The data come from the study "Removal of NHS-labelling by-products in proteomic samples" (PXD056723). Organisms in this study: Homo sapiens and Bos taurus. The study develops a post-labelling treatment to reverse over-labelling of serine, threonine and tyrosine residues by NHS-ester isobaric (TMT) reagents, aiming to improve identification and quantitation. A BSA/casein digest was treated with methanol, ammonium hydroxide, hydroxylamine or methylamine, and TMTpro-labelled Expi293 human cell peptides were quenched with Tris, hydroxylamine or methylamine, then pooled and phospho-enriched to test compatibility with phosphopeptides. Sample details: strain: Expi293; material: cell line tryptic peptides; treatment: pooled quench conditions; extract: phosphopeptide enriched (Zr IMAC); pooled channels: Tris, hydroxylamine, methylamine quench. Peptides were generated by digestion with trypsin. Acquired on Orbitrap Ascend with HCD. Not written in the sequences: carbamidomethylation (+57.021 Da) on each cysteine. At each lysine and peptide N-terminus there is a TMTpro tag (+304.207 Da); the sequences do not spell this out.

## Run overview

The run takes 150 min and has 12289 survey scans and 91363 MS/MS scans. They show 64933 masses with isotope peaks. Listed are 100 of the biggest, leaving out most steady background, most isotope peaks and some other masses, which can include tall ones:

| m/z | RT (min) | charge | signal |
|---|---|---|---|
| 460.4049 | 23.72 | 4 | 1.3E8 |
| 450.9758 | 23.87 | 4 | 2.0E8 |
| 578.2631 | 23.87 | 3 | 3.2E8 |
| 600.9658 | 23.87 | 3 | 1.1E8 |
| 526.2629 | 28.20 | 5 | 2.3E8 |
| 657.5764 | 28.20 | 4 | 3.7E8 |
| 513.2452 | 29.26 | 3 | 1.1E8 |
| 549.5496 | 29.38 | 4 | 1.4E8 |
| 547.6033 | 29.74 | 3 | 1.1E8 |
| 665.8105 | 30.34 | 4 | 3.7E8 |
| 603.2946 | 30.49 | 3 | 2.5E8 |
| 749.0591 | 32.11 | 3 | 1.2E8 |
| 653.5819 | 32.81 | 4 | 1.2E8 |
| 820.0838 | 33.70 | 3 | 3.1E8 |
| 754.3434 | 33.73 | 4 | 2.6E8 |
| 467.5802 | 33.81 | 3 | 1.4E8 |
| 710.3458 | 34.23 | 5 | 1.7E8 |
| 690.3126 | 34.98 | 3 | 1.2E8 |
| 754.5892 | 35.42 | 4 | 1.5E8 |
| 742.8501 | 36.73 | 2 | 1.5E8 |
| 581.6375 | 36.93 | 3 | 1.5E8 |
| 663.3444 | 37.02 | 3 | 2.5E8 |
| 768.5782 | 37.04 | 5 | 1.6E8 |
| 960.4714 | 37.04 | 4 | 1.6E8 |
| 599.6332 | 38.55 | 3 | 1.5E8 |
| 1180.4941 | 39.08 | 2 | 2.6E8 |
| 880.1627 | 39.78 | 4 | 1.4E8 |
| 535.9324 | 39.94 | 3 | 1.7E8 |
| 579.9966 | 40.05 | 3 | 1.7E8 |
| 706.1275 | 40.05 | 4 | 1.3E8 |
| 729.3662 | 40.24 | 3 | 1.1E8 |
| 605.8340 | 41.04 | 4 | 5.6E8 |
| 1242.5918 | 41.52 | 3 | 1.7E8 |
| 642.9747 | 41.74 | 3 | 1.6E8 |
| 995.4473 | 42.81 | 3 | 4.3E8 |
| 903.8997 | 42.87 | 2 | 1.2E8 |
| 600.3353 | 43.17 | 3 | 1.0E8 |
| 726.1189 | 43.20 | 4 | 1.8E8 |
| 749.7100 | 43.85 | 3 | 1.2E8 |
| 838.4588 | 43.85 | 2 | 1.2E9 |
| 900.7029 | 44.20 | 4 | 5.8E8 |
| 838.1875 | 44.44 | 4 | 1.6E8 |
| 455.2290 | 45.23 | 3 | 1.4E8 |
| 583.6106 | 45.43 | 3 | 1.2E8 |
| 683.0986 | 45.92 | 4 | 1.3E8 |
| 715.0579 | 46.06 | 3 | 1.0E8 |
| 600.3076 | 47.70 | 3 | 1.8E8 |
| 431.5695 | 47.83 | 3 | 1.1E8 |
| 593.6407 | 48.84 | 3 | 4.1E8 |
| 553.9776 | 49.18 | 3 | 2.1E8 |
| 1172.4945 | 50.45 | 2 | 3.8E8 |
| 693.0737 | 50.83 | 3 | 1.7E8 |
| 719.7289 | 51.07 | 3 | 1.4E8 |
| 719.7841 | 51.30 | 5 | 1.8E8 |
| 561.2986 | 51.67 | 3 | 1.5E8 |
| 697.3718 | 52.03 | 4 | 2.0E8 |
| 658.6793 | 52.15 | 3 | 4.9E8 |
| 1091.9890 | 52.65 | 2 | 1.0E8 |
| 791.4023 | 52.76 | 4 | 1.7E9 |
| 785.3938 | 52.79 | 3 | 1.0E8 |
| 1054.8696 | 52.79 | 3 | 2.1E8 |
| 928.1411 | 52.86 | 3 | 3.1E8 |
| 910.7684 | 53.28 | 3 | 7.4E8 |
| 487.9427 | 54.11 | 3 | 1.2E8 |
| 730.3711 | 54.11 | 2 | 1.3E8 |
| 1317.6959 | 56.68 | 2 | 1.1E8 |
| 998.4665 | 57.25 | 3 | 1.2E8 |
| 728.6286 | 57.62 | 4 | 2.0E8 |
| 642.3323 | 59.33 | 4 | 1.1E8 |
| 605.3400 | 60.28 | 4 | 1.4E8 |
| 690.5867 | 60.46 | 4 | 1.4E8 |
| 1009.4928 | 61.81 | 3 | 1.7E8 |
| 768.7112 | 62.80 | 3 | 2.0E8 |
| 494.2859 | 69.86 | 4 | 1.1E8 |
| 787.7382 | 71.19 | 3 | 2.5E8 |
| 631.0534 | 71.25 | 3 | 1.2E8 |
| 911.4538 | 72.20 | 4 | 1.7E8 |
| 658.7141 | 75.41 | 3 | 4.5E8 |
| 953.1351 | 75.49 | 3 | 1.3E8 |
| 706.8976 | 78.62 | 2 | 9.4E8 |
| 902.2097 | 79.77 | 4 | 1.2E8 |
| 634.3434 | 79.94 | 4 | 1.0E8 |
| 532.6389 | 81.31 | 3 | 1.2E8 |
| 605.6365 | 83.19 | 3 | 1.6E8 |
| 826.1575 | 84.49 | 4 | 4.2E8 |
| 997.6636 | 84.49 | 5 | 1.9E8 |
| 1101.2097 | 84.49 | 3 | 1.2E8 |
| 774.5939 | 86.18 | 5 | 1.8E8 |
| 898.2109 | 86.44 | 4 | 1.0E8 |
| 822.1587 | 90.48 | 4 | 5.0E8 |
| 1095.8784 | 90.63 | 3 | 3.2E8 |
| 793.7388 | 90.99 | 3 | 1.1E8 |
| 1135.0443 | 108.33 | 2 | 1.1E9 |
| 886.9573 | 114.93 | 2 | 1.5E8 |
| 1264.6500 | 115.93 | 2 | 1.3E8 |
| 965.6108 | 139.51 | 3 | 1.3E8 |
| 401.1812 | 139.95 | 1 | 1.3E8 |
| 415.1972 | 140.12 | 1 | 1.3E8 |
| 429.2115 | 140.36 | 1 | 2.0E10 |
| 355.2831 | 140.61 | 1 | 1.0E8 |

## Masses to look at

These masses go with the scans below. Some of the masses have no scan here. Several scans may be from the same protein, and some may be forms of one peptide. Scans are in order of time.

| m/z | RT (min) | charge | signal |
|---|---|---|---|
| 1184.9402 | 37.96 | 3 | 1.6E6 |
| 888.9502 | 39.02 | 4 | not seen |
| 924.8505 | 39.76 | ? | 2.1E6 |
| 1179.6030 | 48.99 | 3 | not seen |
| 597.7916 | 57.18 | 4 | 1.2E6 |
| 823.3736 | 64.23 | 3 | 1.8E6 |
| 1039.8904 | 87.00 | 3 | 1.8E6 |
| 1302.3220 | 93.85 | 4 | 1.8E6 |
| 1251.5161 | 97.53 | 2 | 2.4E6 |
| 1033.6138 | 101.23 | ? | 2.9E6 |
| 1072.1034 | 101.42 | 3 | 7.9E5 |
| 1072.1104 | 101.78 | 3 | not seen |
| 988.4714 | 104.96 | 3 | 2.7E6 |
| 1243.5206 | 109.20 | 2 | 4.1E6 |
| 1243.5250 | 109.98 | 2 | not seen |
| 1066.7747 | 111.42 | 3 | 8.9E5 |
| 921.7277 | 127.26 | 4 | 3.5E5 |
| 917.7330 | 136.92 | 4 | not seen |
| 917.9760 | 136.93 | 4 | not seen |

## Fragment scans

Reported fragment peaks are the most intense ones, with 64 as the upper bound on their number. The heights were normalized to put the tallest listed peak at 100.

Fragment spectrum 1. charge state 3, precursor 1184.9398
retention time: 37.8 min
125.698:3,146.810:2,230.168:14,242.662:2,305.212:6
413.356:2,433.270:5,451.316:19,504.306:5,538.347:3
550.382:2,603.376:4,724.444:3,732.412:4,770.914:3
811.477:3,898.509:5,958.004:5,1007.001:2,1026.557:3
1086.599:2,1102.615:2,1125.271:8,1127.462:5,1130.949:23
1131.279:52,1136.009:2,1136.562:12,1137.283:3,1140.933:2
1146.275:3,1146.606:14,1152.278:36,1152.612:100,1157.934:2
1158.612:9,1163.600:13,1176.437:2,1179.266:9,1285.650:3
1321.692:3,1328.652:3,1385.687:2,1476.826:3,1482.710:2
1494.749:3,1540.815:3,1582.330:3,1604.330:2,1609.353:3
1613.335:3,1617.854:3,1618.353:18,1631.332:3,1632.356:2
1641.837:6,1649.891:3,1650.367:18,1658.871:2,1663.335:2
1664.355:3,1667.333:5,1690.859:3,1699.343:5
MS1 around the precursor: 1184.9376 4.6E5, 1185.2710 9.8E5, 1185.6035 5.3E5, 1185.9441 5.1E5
Annotated peaks: 1152.612 precursor-H3PO4+++ iso1; 1152.278 precursor-H3PO4+++; 451.316 y1+; 1163.600 precursor-CH4SO+++; 1179.266 precursor-NH3+++; 305.212 whole tag; 433.270 b1+; 898.509 y6+; 958.004 y12-H3PO4++; 504.306 b2+; 603.376 b3+; 732.412 b4+; 724.444 y4+; 1476.826 b8-CH4SO+; 1540.815 b8+; 1026.557 y7+; 811.477 y5+; 770.914 b8++; 550.382 y2+; 1482.710 y11-H3PO4+; 1007.001 y12++
Suggested sequence: QAVEM(ox)KNDKS(ph)EEEQSSSSVK
Conf.: 99%
Alternatives: nothing close
Source protein: Heterogeneous nuclear ribonucleoproteins C1/C2 (HNRNPC, P07910)

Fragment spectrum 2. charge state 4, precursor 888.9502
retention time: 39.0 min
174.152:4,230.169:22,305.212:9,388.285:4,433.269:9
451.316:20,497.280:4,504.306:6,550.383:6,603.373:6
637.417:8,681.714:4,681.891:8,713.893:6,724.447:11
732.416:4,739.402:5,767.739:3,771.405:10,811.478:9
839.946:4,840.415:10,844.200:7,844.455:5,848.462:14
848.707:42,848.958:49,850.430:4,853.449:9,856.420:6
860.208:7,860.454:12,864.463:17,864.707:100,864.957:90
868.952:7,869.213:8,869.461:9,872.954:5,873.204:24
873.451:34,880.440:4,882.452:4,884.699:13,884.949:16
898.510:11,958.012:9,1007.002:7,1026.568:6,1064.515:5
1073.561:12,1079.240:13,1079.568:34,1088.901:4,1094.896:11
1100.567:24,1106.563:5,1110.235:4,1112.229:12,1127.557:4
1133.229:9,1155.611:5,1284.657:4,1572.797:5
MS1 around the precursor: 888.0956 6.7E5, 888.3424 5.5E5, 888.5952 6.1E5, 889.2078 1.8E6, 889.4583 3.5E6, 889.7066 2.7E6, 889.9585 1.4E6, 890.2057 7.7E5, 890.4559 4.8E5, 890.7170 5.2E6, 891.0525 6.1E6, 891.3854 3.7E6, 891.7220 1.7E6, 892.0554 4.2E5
The same neutral mass as scan 1, in a different charge state. Recurring here: scan 1's b4+, y1+, y2+, y4+, y5+, y6+, y7+ and y12++.
Annotated peaks: 451.316 y1+; 864.463 precursor-H3PO4++++; 884.949 precursor-NH3++++ iso1; 884.699 precursor-NH3++++; 724.447 y4+; 898.510 y6+; 305.212 whole tag; 958.012 y12-H3PO4++; 811.478 y5+; 433.269 b1+; 637.417 y3+; 1007.002 y12++; 550.383 y2+; 504.306 b2+; 603.373 b3+; 1026.568 y7+; 1064.515 y13++; 872.954 precursor-CH4SO++++; 1155.611 y8+; 732.416 b4+; 1284.657 y9+
Suggested sequence: QAVEM(ox)KNDKS(ph)EEEQSSSSVK
Conf.: 99%
Alternatives: nothing close
Source protein: Heterogeneous nuclear ribonucleoproteins C1/C2 (HNRNPC, P07910)

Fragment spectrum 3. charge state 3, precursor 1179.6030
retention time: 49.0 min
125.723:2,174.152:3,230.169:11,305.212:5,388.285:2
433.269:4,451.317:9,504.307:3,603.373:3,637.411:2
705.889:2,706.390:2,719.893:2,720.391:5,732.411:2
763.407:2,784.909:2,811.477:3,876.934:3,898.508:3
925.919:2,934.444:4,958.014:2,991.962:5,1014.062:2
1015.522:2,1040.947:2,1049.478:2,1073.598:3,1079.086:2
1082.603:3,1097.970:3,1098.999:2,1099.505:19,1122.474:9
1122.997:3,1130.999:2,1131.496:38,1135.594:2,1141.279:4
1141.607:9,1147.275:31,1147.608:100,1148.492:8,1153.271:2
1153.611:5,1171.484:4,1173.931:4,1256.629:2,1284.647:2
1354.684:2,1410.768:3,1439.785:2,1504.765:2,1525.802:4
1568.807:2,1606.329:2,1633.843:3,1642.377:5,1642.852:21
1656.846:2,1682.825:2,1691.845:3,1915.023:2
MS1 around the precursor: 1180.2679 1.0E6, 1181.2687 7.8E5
Compared with scan 2, the neutral mass is about 15.98 Da lighter. Shared peaks include scan 2's b2+, b3+, b4+, y1+, y3+, y5+, y6+ and y9+.
Annotated peaks: 451.317 y1+; 305.212 whole tag; 1173.931 precursor-NH3+++; 433.269 b1+; 811.477 y5+; 898.508 y6+; 504.307 b2+; 603.373 b3+; 637.411 y3+; 732.411 b4+; 1284.647 y9+; 958.014 y12-H3PO4++; 1015.522 y13-H3PO4++; 1915.023 y12-H3PO4+
Suggested sequence: QAVEMKNDKS(ph)EEEQSSSSVK
Conf.: 90%
Alternatives: nothing close
Source protein: Heterogeneous nuclear ribonucleoproteins C1/C2 (HNRNPC, P07910)

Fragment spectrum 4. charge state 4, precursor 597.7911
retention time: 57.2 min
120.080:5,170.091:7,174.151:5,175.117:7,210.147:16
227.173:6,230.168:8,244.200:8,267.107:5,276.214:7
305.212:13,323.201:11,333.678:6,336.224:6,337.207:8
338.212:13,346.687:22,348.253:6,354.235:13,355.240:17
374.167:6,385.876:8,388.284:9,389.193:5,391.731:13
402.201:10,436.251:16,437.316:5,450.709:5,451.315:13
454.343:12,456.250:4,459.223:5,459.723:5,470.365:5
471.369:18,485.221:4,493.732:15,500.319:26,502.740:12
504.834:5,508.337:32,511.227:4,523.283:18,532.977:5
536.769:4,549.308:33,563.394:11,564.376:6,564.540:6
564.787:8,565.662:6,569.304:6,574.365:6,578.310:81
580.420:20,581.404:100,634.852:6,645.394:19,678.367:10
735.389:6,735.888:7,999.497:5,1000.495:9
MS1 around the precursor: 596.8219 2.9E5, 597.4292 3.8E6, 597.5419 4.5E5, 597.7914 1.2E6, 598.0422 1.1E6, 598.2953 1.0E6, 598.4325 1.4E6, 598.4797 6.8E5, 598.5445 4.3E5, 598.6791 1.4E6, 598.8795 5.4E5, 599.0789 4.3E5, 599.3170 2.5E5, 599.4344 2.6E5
Annotated peaks: 578.310 y7++; 508.337 y2+; 645.394 y3+; 523.283 b2+; 436.251 b1+; 305.212 whole tag; 451.315 y1+; 391.731 y4++; 323.201 y3++; 678.367 y9++; 385.876 y7+++; 735.888 y10++ iso1; 374.167 int PFE; 634.852 y8++; 735.389 y10++; 569.304 y7-H2O++; 120.080 imm F; 511.227 int PFEH; 456.250 y5++
Suggested sequence: MSTS(ph)QNSIPFEHHGK
Conf.: 60%
Alternatives: MST(ph)SQNSIPFEHHGK 35%
Source protein: Isoform 2 of Casein kinase I isoform delta (CSNK1D, P48730-2)

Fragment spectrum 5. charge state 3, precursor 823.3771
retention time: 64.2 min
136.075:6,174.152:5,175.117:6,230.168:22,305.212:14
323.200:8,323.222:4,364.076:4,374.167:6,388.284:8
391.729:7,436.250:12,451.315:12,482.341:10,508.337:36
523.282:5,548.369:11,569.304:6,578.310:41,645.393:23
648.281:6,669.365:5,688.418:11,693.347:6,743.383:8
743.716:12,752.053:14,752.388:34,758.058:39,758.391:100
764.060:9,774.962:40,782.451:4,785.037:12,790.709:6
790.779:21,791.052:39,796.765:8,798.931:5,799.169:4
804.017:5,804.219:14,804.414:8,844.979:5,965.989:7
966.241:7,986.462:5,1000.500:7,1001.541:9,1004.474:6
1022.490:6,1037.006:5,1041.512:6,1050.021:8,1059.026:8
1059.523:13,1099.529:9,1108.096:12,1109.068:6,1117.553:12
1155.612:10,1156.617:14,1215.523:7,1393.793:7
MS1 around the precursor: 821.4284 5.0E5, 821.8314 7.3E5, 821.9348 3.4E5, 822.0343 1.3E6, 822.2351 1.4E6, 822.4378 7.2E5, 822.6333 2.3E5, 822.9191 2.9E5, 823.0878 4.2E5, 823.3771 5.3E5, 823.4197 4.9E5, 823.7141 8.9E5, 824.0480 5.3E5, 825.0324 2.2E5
Annotated peaks: 578.310 y7++; 508.337 y2+; 645.393 y3+; 305.212 whole tag; 1156.617 y7+ iso1; 451.315 y1+; 436.250 b1+; 1155.612 y7+; 323.200 y3++; 391.729 y4++; 1215.523 b8-H3PO4+; 569.304 y7-H2O++; 790.709 precursor-H3PO4+++; 693.347 b4-H3PO4+; 648.281 int PFEHH; 374.167 int PFE; 523.282 b2+; 669.365 y9-H3PO4++; 782.451 y4+
Suggested sequence: MSTS(ph)QNS(ph)IPFEHHGK
Conf.: 60%
Alternatives: MST(ph)SQNS(ph)IPFEHHGK 30%
Source protein: Isoform 2 of Casein kinase I isoform delta (CSNK1D, P48730-2)

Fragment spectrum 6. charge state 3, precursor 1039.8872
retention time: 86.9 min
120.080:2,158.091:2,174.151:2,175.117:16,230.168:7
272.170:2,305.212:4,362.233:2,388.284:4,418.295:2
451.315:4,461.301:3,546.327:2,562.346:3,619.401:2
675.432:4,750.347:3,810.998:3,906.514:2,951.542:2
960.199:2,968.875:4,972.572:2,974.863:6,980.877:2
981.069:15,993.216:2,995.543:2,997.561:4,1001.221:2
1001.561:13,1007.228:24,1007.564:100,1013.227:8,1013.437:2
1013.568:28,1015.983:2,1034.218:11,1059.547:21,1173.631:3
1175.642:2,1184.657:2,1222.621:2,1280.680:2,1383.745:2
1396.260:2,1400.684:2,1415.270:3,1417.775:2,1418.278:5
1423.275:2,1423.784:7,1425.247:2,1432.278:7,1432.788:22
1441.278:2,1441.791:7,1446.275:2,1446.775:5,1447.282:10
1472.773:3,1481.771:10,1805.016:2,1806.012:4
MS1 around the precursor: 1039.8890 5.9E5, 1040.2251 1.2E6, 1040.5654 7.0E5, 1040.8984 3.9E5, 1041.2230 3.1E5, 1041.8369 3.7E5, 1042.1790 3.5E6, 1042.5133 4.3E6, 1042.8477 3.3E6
Annotated peaks: 1007.228 precursor-H3PO4+++; 1059.547 y10+; 175.117 y1+; 981.069 b13-H3PO4++; 1034.218 precursor-NH3+++; 1423.784 b22-H3PO4++ iso1; 305.212 whole tag; 675.432 b4+; 750.347 y7+; 562.346 b3+; 461.301 b2+; 810.998 b9++; 362.233 b1+; 1423.275 b22-H3PO4++; 546.327 b7++; 120.080 imm F; 1175.642 b16-H2O++; 1184.657 b16++; 158.091 y1-NH3+
Suggested sequence: GVTIPYRPKPSSS(ph)PVIFAGGQDR
Conf.: 80%
Alternatives: GVTIPYRPKPS(ph)SSPVIFAGGQDR 5%; something unlisted 15%
Source protein: Poly(rC)-binding protein 2 (PCBP2, Q15366)

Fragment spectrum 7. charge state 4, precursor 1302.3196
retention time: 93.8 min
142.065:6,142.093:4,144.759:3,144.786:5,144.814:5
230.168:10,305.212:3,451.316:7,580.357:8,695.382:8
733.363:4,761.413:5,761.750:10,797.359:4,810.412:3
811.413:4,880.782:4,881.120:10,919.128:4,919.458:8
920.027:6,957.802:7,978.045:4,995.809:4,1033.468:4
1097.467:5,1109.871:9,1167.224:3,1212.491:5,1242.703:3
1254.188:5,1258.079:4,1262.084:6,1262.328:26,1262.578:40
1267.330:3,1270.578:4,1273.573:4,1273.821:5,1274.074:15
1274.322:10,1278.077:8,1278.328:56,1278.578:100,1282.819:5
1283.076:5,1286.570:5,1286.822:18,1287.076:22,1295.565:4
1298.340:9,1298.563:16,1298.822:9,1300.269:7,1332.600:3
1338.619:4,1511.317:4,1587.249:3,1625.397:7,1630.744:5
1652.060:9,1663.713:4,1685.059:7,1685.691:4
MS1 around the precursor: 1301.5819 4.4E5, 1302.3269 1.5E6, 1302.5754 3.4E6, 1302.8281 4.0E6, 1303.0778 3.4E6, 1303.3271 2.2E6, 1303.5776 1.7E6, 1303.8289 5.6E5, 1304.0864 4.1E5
Annotated peaks: 881.120 y17+++ iso1; 761.750 y14+++ iso1; 919.458 y18+++ iso1; 695.382 y3+; 580.357 y2+; 451.316 y1+; 920.027 y10++; 1212.491 b9+; 1097.467 b8+; 761.413 y14+++; 880.782 y17+++; 1033.468 b8-CH4SO+; 919.128 y18+++; 995.809 y20+++; 733.363 b4-CH4SO+; 797.359 b4+; 305.212 whole tag; 810.412 y4+; 1242.703 y5+
Suggested sequence: M(ox)ESEGGADDS(ph)AEEGDLLDDDDNEDRGDDQLELIKDDEK
Conf.: 90%
Alternatives: nothing close
Source protein: Heterogeneous nuclear ribonucleoproteins C1/C2 (HNRNPC, P07910)

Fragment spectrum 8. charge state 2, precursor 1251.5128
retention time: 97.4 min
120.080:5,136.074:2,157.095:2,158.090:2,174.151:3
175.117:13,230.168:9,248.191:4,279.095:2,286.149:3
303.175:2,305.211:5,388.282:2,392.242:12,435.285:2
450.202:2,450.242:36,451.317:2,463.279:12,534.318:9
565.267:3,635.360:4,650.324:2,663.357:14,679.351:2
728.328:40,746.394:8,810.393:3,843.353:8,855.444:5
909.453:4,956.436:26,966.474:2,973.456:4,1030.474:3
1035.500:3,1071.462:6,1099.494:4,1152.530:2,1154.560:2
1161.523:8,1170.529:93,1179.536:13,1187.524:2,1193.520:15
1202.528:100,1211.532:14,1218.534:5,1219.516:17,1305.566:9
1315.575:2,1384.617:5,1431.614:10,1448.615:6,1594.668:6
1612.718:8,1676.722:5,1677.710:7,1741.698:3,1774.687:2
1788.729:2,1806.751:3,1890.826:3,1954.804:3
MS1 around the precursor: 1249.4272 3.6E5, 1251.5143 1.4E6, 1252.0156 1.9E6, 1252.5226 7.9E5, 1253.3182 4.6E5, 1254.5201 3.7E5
Annotated peaks: 1202.528 precursor-H3PO4++; 728.328 y5+; 450.242 y3+; 956.436 y7+; 1219.516 precursor-CH4SO++; 663.357 b4+; 175.117 y1+; 392.242 b1+; 463.279 b2+; 1431.614 y12-H3PO4+; 1305.566 y10+; 534.318 b3+; 843.353 y6+; 746.394 b5-CH4SO+; 1071.462 y8+; 1594.668 y13-H3PO4+; 1448.615 b11-H3PO4+; 120.080 imm F; 305.211 whole tag; 1676.722 b13-H3PO4+; 1218.534 y9+; 973.456 b6+; 909.453 b6-CH4SO+; 635.360 a4+; 1099.494 b8-H3PO4+; 565.267 y4+; 1954.804 b15-H3PO4+; 286.149 y2-NH3+; 1741.698 y14-H3PO4+; 1030.474 b7+; 810.393 b5+; 136.074 imm Y; 303.175 y2+; 435.285 a2+; 966.474 b7-CH4SO+; 279.095 int DY; 1774.687 b13+; 158.090 y1-NH3+
Suggested sequence: SAAEM(ox)YGS(ph)SFDLDYDFQR
Conf.: 95%
Alternatives: nothing close
Source protein: a variant or close relative of Heterogeneous nuclear ribonucleoproteins C1/C2 (HNRNPC, P07910)

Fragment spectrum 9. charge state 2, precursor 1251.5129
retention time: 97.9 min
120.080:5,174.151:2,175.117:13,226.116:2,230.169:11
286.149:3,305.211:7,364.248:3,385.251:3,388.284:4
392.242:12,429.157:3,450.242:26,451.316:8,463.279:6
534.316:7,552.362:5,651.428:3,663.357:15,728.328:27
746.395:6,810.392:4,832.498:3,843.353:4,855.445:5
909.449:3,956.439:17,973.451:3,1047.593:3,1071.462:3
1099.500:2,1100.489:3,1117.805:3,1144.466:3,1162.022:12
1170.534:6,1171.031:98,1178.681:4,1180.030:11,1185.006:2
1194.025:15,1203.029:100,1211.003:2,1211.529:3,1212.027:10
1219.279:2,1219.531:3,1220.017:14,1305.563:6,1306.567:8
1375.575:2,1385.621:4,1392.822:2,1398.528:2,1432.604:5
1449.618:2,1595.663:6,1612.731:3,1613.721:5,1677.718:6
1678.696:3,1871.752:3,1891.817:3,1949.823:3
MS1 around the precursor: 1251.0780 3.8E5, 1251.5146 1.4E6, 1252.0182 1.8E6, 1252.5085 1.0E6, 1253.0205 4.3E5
Same precursor as scan 8 and at about the same time. The peaks in common include that scan's b6+, y1+, y3+, y5+, y6+, y7+, y8+ and y10+.
Annotated peaks: 728.328 y5+; 450.242 y3+; 956.439 y7+; 663.357 b4+; 175.117 y1+; 392.242 b1+; 1306.567 y10+ iso1; 534.316 b3+; 305.211 whole tag; 463.279 b2+; 1305.563 y10+; 746.395 b5-CH4SO+; 120.080 imm F; 810.392 b5+; 843.353 y6+; 973.451 b6+; 1071.462 y8+; 286.149 y2-NH3+; 909.449 b6-CH4SO+; 364.248 a1+; 1099.500 b8-H3PO4+
Suggested sequence: SAAEM(ox)YGS(ph)SFDLDYDFQR
Conf.: 90%
Alternatives: SAAEM(ox)Y(ph)GSSFDLDYDFQR 5%
Source protein: a variant or close relative of Heterogeneous nuclear ribonucleoproteins C1/C2 (HNRNPC, P07910)

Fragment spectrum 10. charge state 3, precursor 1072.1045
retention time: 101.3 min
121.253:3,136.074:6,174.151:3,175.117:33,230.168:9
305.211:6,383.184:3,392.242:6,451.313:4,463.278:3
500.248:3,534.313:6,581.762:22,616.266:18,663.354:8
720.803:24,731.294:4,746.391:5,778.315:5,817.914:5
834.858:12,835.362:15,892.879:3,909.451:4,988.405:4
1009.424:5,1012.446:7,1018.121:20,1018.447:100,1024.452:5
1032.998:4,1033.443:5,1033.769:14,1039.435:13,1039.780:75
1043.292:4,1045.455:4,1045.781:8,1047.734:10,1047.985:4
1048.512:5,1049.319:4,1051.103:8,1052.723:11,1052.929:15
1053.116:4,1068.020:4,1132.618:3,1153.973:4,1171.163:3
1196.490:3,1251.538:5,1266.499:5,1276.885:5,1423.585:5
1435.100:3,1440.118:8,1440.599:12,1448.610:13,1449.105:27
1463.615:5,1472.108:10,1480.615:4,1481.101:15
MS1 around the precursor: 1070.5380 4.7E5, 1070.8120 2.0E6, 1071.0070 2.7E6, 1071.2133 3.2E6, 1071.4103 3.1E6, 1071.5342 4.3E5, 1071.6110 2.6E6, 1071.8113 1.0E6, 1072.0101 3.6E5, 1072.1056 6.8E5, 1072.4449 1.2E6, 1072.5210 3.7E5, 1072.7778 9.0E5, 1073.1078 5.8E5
Compared with scan 9, this peptide measures about 712.28 Da heavier. Recurring here: that scan's b1+, b2+, b3+, b4+ and y1+. Moved by the same mass: that scan's y5+ to 1440.599 (y10+ here).
Annotated peaks: 175.117 y1+; 720.803 y10++; 581.762 y8++; 616.266 y4+; 835.362 y12++ iso1; 1039.435 precursor-H3PO4+++; 1448.610 b11-H3PO4+; 834.858 y12++; 1440.599 y10+; 663.354 b4+; 534.313 b3+; 136.074 imm Y; 305.211 whole tag; 392.242 b1+; 1266.499 b9-H2O+; 1009.424 y15++; 778.315 y11++; 746.391 b5-CH4SO+; 1423.585 y10-NH3+; 731.294 y5+; 909.451 b6-CH4SO+; 1153.973 y18-H3PO4++; 463.278 b2+
Suggested sequence: SAAEM(ox)YGS(ph)SFDLDYDFQRDYYDR
Conf.: 80%
Alternatives: SAAEM(ox)YGSS(ph)FDLDYDFQRDYYDR 10%; SAAEM(ox)Y(ph)GSSFDLDYDFQRDYYDR 10%
Source protein: a variant or close relative of Heterogeneous nuclear ribonucleoproteins C1/C2 (HNRNPC, P07910)

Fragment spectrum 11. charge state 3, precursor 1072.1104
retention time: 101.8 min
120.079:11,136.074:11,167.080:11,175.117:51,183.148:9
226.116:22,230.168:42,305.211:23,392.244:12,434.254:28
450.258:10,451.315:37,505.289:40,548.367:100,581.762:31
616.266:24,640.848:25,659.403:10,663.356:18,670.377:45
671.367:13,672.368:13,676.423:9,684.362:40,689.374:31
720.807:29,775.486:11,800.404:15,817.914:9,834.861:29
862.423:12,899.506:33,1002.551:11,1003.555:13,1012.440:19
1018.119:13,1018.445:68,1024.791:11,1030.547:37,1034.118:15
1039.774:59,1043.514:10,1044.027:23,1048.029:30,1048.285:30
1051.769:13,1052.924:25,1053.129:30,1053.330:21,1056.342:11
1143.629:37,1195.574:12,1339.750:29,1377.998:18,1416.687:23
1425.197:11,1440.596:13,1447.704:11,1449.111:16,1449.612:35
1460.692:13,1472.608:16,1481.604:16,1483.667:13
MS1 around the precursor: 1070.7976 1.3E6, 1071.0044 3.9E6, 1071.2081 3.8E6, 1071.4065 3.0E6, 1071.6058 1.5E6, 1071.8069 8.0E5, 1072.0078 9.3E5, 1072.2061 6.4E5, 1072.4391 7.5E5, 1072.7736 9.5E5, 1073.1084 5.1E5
Relative to scan 9, the neutral mass is about 712.30 Da heavier. The peaks in common include scan 9's b1+, b4+ and y1+. Shifted by that mass: that scan's y5+ to 1440.596 (y10+ here).
Annotated peaks: 175.117 y1+; 581.762 y8++; 834.861 y12++; 720.807 y10++; 616.266 y4+; 305.211 whole tag; 663.356 b4+; 1440.596 y10+; 392.244 b1+; 136.074 imm Y; 120.079 imm F
Suggested sequence: SAAEM(ox)Y(ph)GSSFDLDYDFQRDYYDR
Conf.: 60%
Alternatives: SAAEM(ox)YGS(ph)SFDLDYDFQRDYYDR 15%; SAAEM(ox)YGSS(ph)FDLDYDFQRDYYDR 10%
Source protein: a variant or close relative of Heterogeneous nuclear ribonucleoproteins C1/C2 (HNRNPC, P07910)

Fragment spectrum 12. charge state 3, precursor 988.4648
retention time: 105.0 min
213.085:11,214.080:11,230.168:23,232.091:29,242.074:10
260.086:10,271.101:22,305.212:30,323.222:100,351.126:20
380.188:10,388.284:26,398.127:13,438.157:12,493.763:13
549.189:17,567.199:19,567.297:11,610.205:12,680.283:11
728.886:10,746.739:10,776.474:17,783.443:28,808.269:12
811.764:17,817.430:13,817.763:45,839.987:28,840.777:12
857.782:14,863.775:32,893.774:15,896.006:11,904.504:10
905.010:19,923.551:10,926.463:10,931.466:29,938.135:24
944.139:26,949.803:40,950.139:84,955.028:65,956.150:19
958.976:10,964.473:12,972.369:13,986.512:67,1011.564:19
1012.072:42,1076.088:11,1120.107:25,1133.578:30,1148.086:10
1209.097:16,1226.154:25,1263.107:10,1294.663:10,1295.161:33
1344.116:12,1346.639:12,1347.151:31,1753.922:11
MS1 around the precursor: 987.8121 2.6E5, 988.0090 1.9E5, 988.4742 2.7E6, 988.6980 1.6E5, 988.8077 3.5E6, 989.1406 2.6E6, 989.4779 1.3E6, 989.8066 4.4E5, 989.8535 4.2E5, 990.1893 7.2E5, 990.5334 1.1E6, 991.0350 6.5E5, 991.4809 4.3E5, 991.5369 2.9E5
Annotated peaks: no assignments
Suggested sequence: not identified

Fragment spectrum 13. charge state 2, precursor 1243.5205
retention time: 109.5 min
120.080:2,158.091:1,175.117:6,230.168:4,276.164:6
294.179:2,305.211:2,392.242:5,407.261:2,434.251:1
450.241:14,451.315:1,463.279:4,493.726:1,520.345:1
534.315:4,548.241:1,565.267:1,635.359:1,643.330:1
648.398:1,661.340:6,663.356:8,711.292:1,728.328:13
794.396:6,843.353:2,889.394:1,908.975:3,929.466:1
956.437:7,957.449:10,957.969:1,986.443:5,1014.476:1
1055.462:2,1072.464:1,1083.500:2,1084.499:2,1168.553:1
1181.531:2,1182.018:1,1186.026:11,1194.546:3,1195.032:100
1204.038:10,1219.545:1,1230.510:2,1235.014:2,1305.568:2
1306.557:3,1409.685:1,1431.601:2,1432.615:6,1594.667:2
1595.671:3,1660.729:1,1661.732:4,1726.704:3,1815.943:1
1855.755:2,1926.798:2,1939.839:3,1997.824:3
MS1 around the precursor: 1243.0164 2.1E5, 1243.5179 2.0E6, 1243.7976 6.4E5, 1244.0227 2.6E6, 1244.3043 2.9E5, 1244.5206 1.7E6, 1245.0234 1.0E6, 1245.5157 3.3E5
Compared with scan 8, this peptide measures about 15.98 Da lighter. Shared peaks include scan 8's b4+, y1+, y3+, y4+, y5+, y6+, y7+ and y10+. Shifted by that mass: scan 8's b5+ to 794.396, b7+ to 1014.476.
Annotated peaks: 450.241 y3+; 728.328 y5+; 957.449 b6+; 663.356 b4+; 956.437 y7+; 175.117 y1+; 794.396 b5+; 1432.615 b11-H3PO4+; 392.242 b1+; 534.315 b3+; 463.279 b2+; 1595.671 y13-H3PO4+ iso1; 1431.601 y12-H3PO4+; 305.211 whole tag; 1084.499 b8-H3PO4+ iso1; 1083.500 b8-H3PO4+; 843.353 y6+; 120.080 imm F; 1305.568 y10+; 1235.014 precursor-NH3++; 1594.667 y13-H3PO4+; 1660.729 b13-H3PO4+; 158.091 y1-NH3+; 1014.476 b7+; 929.466 a6+; 635.359 a4+; 565.267 y4+; 548.241 y4-NH3+
Suggested sequence: SAAEMYGS(ph)SFDLDYDFQR
Conf.: 95%
Alternatives: nothing close
Source protein: a variant or close relative of Heterogeneous nuclear ribonucleoproteins C1/C2 (HNRNPC, P07910)

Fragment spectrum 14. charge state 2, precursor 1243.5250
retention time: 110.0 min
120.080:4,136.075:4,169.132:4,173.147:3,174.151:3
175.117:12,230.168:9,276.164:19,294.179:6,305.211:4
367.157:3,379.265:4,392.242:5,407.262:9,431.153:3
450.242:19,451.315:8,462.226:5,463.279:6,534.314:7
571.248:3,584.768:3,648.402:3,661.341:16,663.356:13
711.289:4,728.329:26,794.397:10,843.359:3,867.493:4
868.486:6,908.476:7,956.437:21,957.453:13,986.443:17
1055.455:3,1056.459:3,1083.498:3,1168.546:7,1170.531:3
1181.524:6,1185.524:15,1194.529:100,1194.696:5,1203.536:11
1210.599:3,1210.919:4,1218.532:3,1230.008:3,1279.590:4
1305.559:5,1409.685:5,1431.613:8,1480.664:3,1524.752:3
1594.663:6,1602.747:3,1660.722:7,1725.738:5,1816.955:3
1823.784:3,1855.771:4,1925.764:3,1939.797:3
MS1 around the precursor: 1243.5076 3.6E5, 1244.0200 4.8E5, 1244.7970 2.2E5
The same precursor as scan 13 and at about the same time. Recurring here: that scan's b5+, b6+, y1+, y3+, y5+, y6+, y7+ and y10+.
Annotated peaks: 1194.529 precursor-H3PO4++; 728.329 y5+; 956.437 y7+; 450.242 y3+; 663.356 b4+; 957.453 b6+; 175.117 y1+; 794.397 b5+; 1431.613 y12-H3PO4+; 1660.722 b13-H3PO4+; 534.314 b3+; 1594.663 y13-H3PO4+; 463.279 b2+; 392.242 b1+; 1305.559 y10+; 305.211 whole tag; 120.080 imm F; 136.075 imm Y; 1170.531 b9-H3PO4+; 843.359 y6+; 1823.784 b14-H3PO4+; 1218.532 y9+; 1083.498 b8-H3PO4+
Suggested sequence: SAAEMYGS(ph)SFDLDYDFQR
Conf.: 95%
Alternatives: nothing close
Source protein: a variant or close relative of Heterogeneous nuclear ribonucleoproteins C1/C2 (HNRNPC, P07910)

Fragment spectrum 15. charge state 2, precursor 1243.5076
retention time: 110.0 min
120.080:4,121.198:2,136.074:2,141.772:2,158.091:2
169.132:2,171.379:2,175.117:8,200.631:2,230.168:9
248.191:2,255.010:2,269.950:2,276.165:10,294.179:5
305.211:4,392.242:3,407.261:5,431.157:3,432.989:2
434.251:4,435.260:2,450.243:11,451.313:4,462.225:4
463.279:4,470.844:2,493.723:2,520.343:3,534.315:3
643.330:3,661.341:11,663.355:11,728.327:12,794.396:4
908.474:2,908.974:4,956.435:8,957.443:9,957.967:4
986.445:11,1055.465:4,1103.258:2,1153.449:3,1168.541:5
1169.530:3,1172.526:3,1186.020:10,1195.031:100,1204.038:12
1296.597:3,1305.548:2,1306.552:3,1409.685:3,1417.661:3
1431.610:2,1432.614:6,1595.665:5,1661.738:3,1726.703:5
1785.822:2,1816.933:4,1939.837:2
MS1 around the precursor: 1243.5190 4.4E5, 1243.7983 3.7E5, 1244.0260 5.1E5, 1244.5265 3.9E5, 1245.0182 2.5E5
Same precursor as scan 13 and at about the same time. Shared peaks include that scan's b2+, b3+, b4+, b5+, y1+, y3+, y5+ and y7+.
Annotated peaks: 728.327 y5+; 450.243 y3+; 663.355 b4+; 957.443 y7+ iso1; 175.117 y1+; 956.435 y7+; 1432.614 b11-H3PO4+; 463.279 b2+; 305.211 whole tag; 120.080 imm F; 794.396 b5+; 392.242 b1+; 534.315 b3+; 1431.610 y12-H3PO4+; 136.074 imm Y; 158.091 y1-NH3+
Suggested sequence: SAAEMYGS(ph)SFDLDYDFQR
Conf.: 75%
Alternatives: SAAEMYGSS(ph)FDLDYDFQR 10%
Source protein: a variant or close relative of Heterogeneous nuclear ribonucleoproteins C1/C2 (HNRNPC, P07910)

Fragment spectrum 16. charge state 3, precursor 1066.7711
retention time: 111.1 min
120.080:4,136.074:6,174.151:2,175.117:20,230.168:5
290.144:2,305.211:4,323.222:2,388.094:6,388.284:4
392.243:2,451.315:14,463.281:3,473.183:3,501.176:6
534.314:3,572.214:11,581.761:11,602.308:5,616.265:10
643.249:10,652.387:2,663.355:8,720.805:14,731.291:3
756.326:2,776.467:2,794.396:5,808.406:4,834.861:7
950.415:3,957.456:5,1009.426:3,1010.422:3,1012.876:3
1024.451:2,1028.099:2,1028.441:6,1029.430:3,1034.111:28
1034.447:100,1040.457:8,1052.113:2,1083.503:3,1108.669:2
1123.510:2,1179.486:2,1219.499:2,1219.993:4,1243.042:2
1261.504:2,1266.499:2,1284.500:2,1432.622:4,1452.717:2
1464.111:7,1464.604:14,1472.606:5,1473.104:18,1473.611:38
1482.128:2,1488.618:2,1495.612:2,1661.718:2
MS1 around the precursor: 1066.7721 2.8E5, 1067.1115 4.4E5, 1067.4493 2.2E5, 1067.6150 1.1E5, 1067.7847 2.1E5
Against scan 14, this peptide measures about 712.26 Da heavier. Recurring here: scan 14's b1+, b2+, b3+, b4+, b5+, b6+ and y1+.
Annotated peaks: 1034.447 precursor-H3PO4+++ iso1; 1034.111 precursor-H3PO4+++; 175.117 y1+; 720.805 y10++; 581.761 y8++; 616.265 y4+; 663.355 b4+; 834.861 y12++; 136.074 imm Y; 794.396 b5+; 957.456 b6+; 120.080 imm F; 1432.622 b11-H3PO4+; 1219.993 y19-H3PO4++ iso1; 305.211 whole tag; 1083.503 b8-H3PO4+; 1009.426 y15++; 731.291 y5+; 534.314 b3+; 463.281 b2+; 1243.042 b19-H3PO4++; 1219.499 y19-H3PO4++; 392.243 b1+; 290.144 y2+
Suggested sequence: SAAEMYGS(ph)SFDLDYDFQRDYYDR
Conf.: 90%
Alternatives: SAAEMYGSS(ph)FDLDYDFQRDYYDR 5%
Source protein: a variant or close relative of Heterogeneous nuclear ribonucleoproteins C1/C2 (HNRNPC, P07910)

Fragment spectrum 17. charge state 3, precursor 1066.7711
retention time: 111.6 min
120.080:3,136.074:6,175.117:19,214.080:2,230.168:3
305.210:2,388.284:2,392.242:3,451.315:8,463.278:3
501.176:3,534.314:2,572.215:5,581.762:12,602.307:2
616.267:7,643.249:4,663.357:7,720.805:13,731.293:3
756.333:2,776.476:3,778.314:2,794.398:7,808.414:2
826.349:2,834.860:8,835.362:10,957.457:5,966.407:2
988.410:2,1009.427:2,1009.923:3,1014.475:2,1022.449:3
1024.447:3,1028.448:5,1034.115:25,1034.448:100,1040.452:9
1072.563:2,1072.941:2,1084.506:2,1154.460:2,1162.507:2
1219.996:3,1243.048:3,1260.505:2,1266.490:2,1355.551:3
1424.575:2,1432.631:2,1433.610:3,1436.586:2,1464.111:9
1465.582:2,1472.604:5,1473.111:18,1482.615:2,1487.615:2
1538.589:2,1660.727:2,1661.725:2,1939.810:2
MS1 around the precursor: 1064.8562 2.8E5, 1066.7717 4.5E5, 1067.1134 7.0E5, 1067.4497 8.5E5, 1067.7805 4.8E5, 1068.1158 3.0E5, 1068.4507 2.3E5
Same precursor as scan 16 and at about the same time. Recurring here: that scan's b6+, y1+, y4+, y5+, y8++, y10++, y12++ and y15++.
Annotated peaks: 1034.115 precursor-H3PO4+++; 175.117 y1+; 720.805 y10++; 581.762 y8++; 835.362 y12++ iso1; 834.860 y12++; 794.398 b5+; 663.357 b4+; 616.267 y4+; 136.074 imm Y; 957.457 b6+; 392.242 b1+; 120.080 imm F; 1243.048 b19-H3PO4++; 1009.923 y15++ iso1; 731.293 y5+; 463.278 b2+; 1432.631 b11-H3PO4+; 1661.725 b13-H3PO4+ iso1; 305.210 whole tag; 1014.475 b7+; 1009.427 y15++; 1260.505 y9-NH3+; 826.349 y12-NH3++; 1660.727 b13-H3PO4+; 534.314 b3+; 1162.507 y8+; 778.314 y11++; 1538.589 y11-NH3+
Suggested sequence: SAAEMYGS(ph)SFDLDYDFQRDYYDR
Conf.: 85%
Alternatives: SAAEMYGSS(ph)FDLDYDFQRDYYDR 10%
Source protein: a variant or close relative of Heterogeneous nuclear ribonucleoproteins C1/C2 (HNRNPC, P07910)

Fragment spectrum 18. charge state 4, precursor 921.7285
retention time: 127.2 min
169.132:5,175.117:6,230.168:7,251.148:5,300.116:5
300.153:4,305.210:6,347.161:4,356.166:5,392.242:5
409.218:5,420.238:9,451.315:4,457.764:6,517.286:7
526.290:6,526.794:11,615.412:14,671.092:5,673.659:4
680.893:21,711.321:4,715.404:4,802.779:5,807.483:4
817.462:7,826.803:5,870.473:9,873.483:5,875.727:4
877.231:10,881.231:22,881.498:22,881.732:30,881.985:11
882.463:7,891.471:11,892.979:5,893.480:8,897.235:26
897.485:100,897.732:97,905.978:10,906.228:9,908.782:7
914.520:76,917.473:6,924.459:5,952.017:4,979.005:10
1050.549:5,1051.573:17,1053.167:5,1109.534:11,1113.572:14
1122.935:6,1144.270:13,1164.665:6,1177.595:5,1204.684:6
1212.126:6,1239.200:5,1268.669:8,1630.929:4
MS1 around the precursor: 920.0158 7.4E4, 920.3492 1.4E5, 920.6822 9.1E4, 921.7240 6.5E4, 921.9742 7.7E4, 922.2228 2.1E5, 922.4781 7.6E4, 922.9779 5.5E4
Annotated peaks: 897.485 y8-NH3+; 914.520 y8+; 897.235 precursor-H3PO4++++; 680.893 y12++; 1051.573 y9+; 615.412 y5+; 1113.572 b17-H3PO4++; 1109.534 b8+; 979.005 b14++; 420.238 b1+; 517.286 y9-H2O++; 817.462 y7+; 175.117 y1+; 526.290 y9++; 917.473 precursor-NH3++++; 457.764 y8++; 1164.665 y10+; 305.210 whole tag; 251.148 int LH; 392.242 a1+; 300.116 int PSD; 1239.200 y21-H3PO4++; 300.153 int ALD; 715.404 y13-H3PO4++; 711.321 b4+
Suggested sequence: DM(ox)GSVALDAGTAKDSLS(ph)PVLHPSDLILTR
Conf.: 85%
Alternatives: something unlisted 15%
Source protein: GPN-loop GTPase 1 (GPN1, Q9HCN4)

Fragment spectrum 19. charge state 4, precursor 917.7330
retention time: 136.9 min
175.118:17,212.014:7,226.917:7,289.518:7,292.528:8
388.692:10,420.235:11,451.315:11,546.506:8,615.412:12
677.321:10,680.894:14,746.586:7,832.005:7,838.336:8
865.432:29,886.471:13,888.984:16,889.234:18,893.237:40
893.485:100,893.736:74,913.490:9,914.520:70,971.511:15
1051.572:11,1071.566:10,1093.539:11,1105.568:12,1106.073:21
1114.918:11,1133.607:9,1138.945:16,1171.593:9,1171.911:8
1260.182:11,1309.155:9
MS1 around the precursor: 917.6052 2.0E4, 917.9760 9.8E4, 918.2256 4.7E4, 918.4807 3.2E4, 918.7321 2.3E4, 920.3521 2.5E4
Relative to scan 18, the neutral mass is about 15.98 Da lighter. The peaks in common include that scan's b1+, y1+, y5+, y8+, y9+ and y12++. Moved by the same mass: scan 18's b8+ to 1093.539.
Annotated peaks: 893.485 precursor-H3PO4++++ iso1; 893.736 precursor-H3PO4++++ iso2; 914.520 y8+; 893.237 precursor-H3PO4++++; 865.432 b6+; 1106.073 b17-H3PO4++ iso1; 175.118 y1+; 680.894 y12++; 615.412 y5+; 1105.568 b17-H3PO4++; 1260.182 b20-H3PO4++; 1051.572 y9+; 420.235 b1+; 1093.539 b8+; 677.321 b4-H2O+; 1309.155 b20++; 913.490 b13++
Suggested sequence: DMGSVALDAGTAKDSLS(ph)PVLHPSDLILTR
Conf.: 60%
Alternatives: DMGSVALDAGTAKDS(ph)LSPVLHPSDLILTR 25%; something unlisted 15%
Source protein: GPN-loop GTPase 1 (GPN1, Q9HCN4)

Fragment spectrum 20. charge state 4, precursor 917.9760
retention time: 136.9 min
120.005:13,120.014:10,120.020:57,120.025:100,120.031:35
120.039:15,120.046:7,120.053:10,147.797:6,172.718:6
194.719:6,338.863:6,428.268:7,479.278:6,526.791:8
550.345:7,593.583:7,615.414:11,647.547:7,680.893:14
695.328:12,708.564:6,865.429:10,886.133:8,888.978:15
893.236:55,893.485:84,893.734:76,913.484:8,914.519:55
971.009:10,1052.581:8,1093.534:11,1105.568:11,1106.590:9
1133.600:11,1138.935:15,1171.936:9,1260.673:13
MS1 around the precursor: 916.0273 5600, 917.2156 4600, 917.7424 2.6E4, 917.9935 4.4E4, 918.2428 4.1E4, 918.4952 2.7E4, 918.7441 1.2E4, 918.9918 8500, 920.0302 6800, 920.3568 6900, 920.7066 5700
Annotated peaks: 893.485 precursor-H3PO4++++ iso1; 893.734 precursor-H3PO4++++ iso2; 914.519 y8+; 893.236 precursor-H3PO4++++; 680.893 y12++; 695.328 b4+; 1093.534 b8+; 1105.568 b17-H3PO4++; 615.414 y5+; 865.429 b6+; 971.009 b14++; 913.484 b13++
Suggested sequence: DMGSVALDAGTAKDSLS(ph)PVLHPSDLILTR at M+1
Conf.: 60%
Alternatives: DMGSVALDAGTAKDS(ph)LSPVLHPSDLILTR at M+1 20%; something unlisted 20%
Source protein: GPN-loop GTPase 1 (GPN1, Q9HCN4), if the peptide is right

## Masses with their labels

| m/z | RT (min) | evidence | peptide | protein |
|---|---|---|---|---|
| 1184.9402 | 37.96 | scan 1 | QAVEM(ox)KNDKS(ph)EEEQSSSSVK | HNRNPC |
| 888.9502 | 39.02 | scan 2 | QAVEM(ox)KNDKS(ph)EEEQSSSSVK | HNRNPC |
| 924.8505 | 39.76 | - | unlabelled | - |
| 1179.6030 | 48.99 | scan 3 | QAVEMKNDKS(ph)EEEQSSSSVK | HNRNPC |
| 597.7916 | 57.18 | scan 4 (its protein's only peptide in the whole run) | MSTS(ph)QNSIPFEHHGK (site uncertain) | CSNK1D (rests on one peptide) |
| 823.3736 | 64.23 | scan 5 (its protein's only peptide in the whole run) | MSTS(ph)QNS(ph)IPFEHHGK (site uncertain) | CSNK1D (rests on one peptide) |
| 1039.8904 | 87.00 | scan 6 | GVTIPYRPKPSSS(ph)PVIFAGGQDR (site uncertain) | PCBP2 |
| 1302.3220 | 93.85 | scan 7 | M(ox)ESEGGADDS(ph)AEEGDLLDDDDNEDRGDDQLELIKDDEK | HNRNPC |
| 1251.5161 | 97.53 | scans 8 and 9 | SAAEM(ox)YGS(ph)SFDLDYDFQR | a variant or close relative of HNRNPC |
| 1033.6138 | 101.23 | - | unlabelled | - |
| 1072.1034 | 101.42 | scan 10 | SAAEM(ox)YGS(ph)SFDLDYDFQRDYYDR (site uncertain) | a variant or close relative of HNRNPC |
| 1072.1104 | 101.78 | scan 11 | SAAEM(ox)Y(ph)GSSFDLDYDFQRDYYDR (site uncertain) | a variant or close relative of HNRNPC |
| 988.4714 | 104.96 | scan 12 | unlabelled | - |
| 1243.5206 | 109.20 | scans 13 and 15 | SAAEMYGS(ph)SFDLDYDFQR | a variant or close relative of HNRNPC |
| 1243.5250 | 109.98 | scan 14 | SAAEMYGS(ph)SFDLDYDFQR | a variant or close relative of HNRNPC |
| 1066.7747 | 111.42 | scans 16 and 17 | SAAEMYGS(ph)SFDLDYDFQRDYYDR (site uncertain) | a variant or close relative of HNRNPC |
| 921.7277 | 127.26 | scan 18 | DM(ox)GSVALDAGTAKDSLS(ph)PVLHPSDLILTR | GPN1 |
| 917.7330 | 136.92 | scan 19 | DMGSVALDAGTAKDSLS(ph)PVLHPSDLILTR (site uncertain) | GPN1 |
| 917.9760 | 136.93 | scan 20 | DMGSVALDAGTAKDSLS(ph)PVLHPSDLILTR at M+1 (uncertain) | GPN1, if the peptide is right |

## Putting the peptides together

- Scans 1, 2, 3, 7, 8, 9, 10, 11, 13, 14, 15, 16 and 17: 4 peptides of Heterogeneous nuclear ribonucleoproteins C1/C2 (HNRNPC, P07910) or of its close relatives.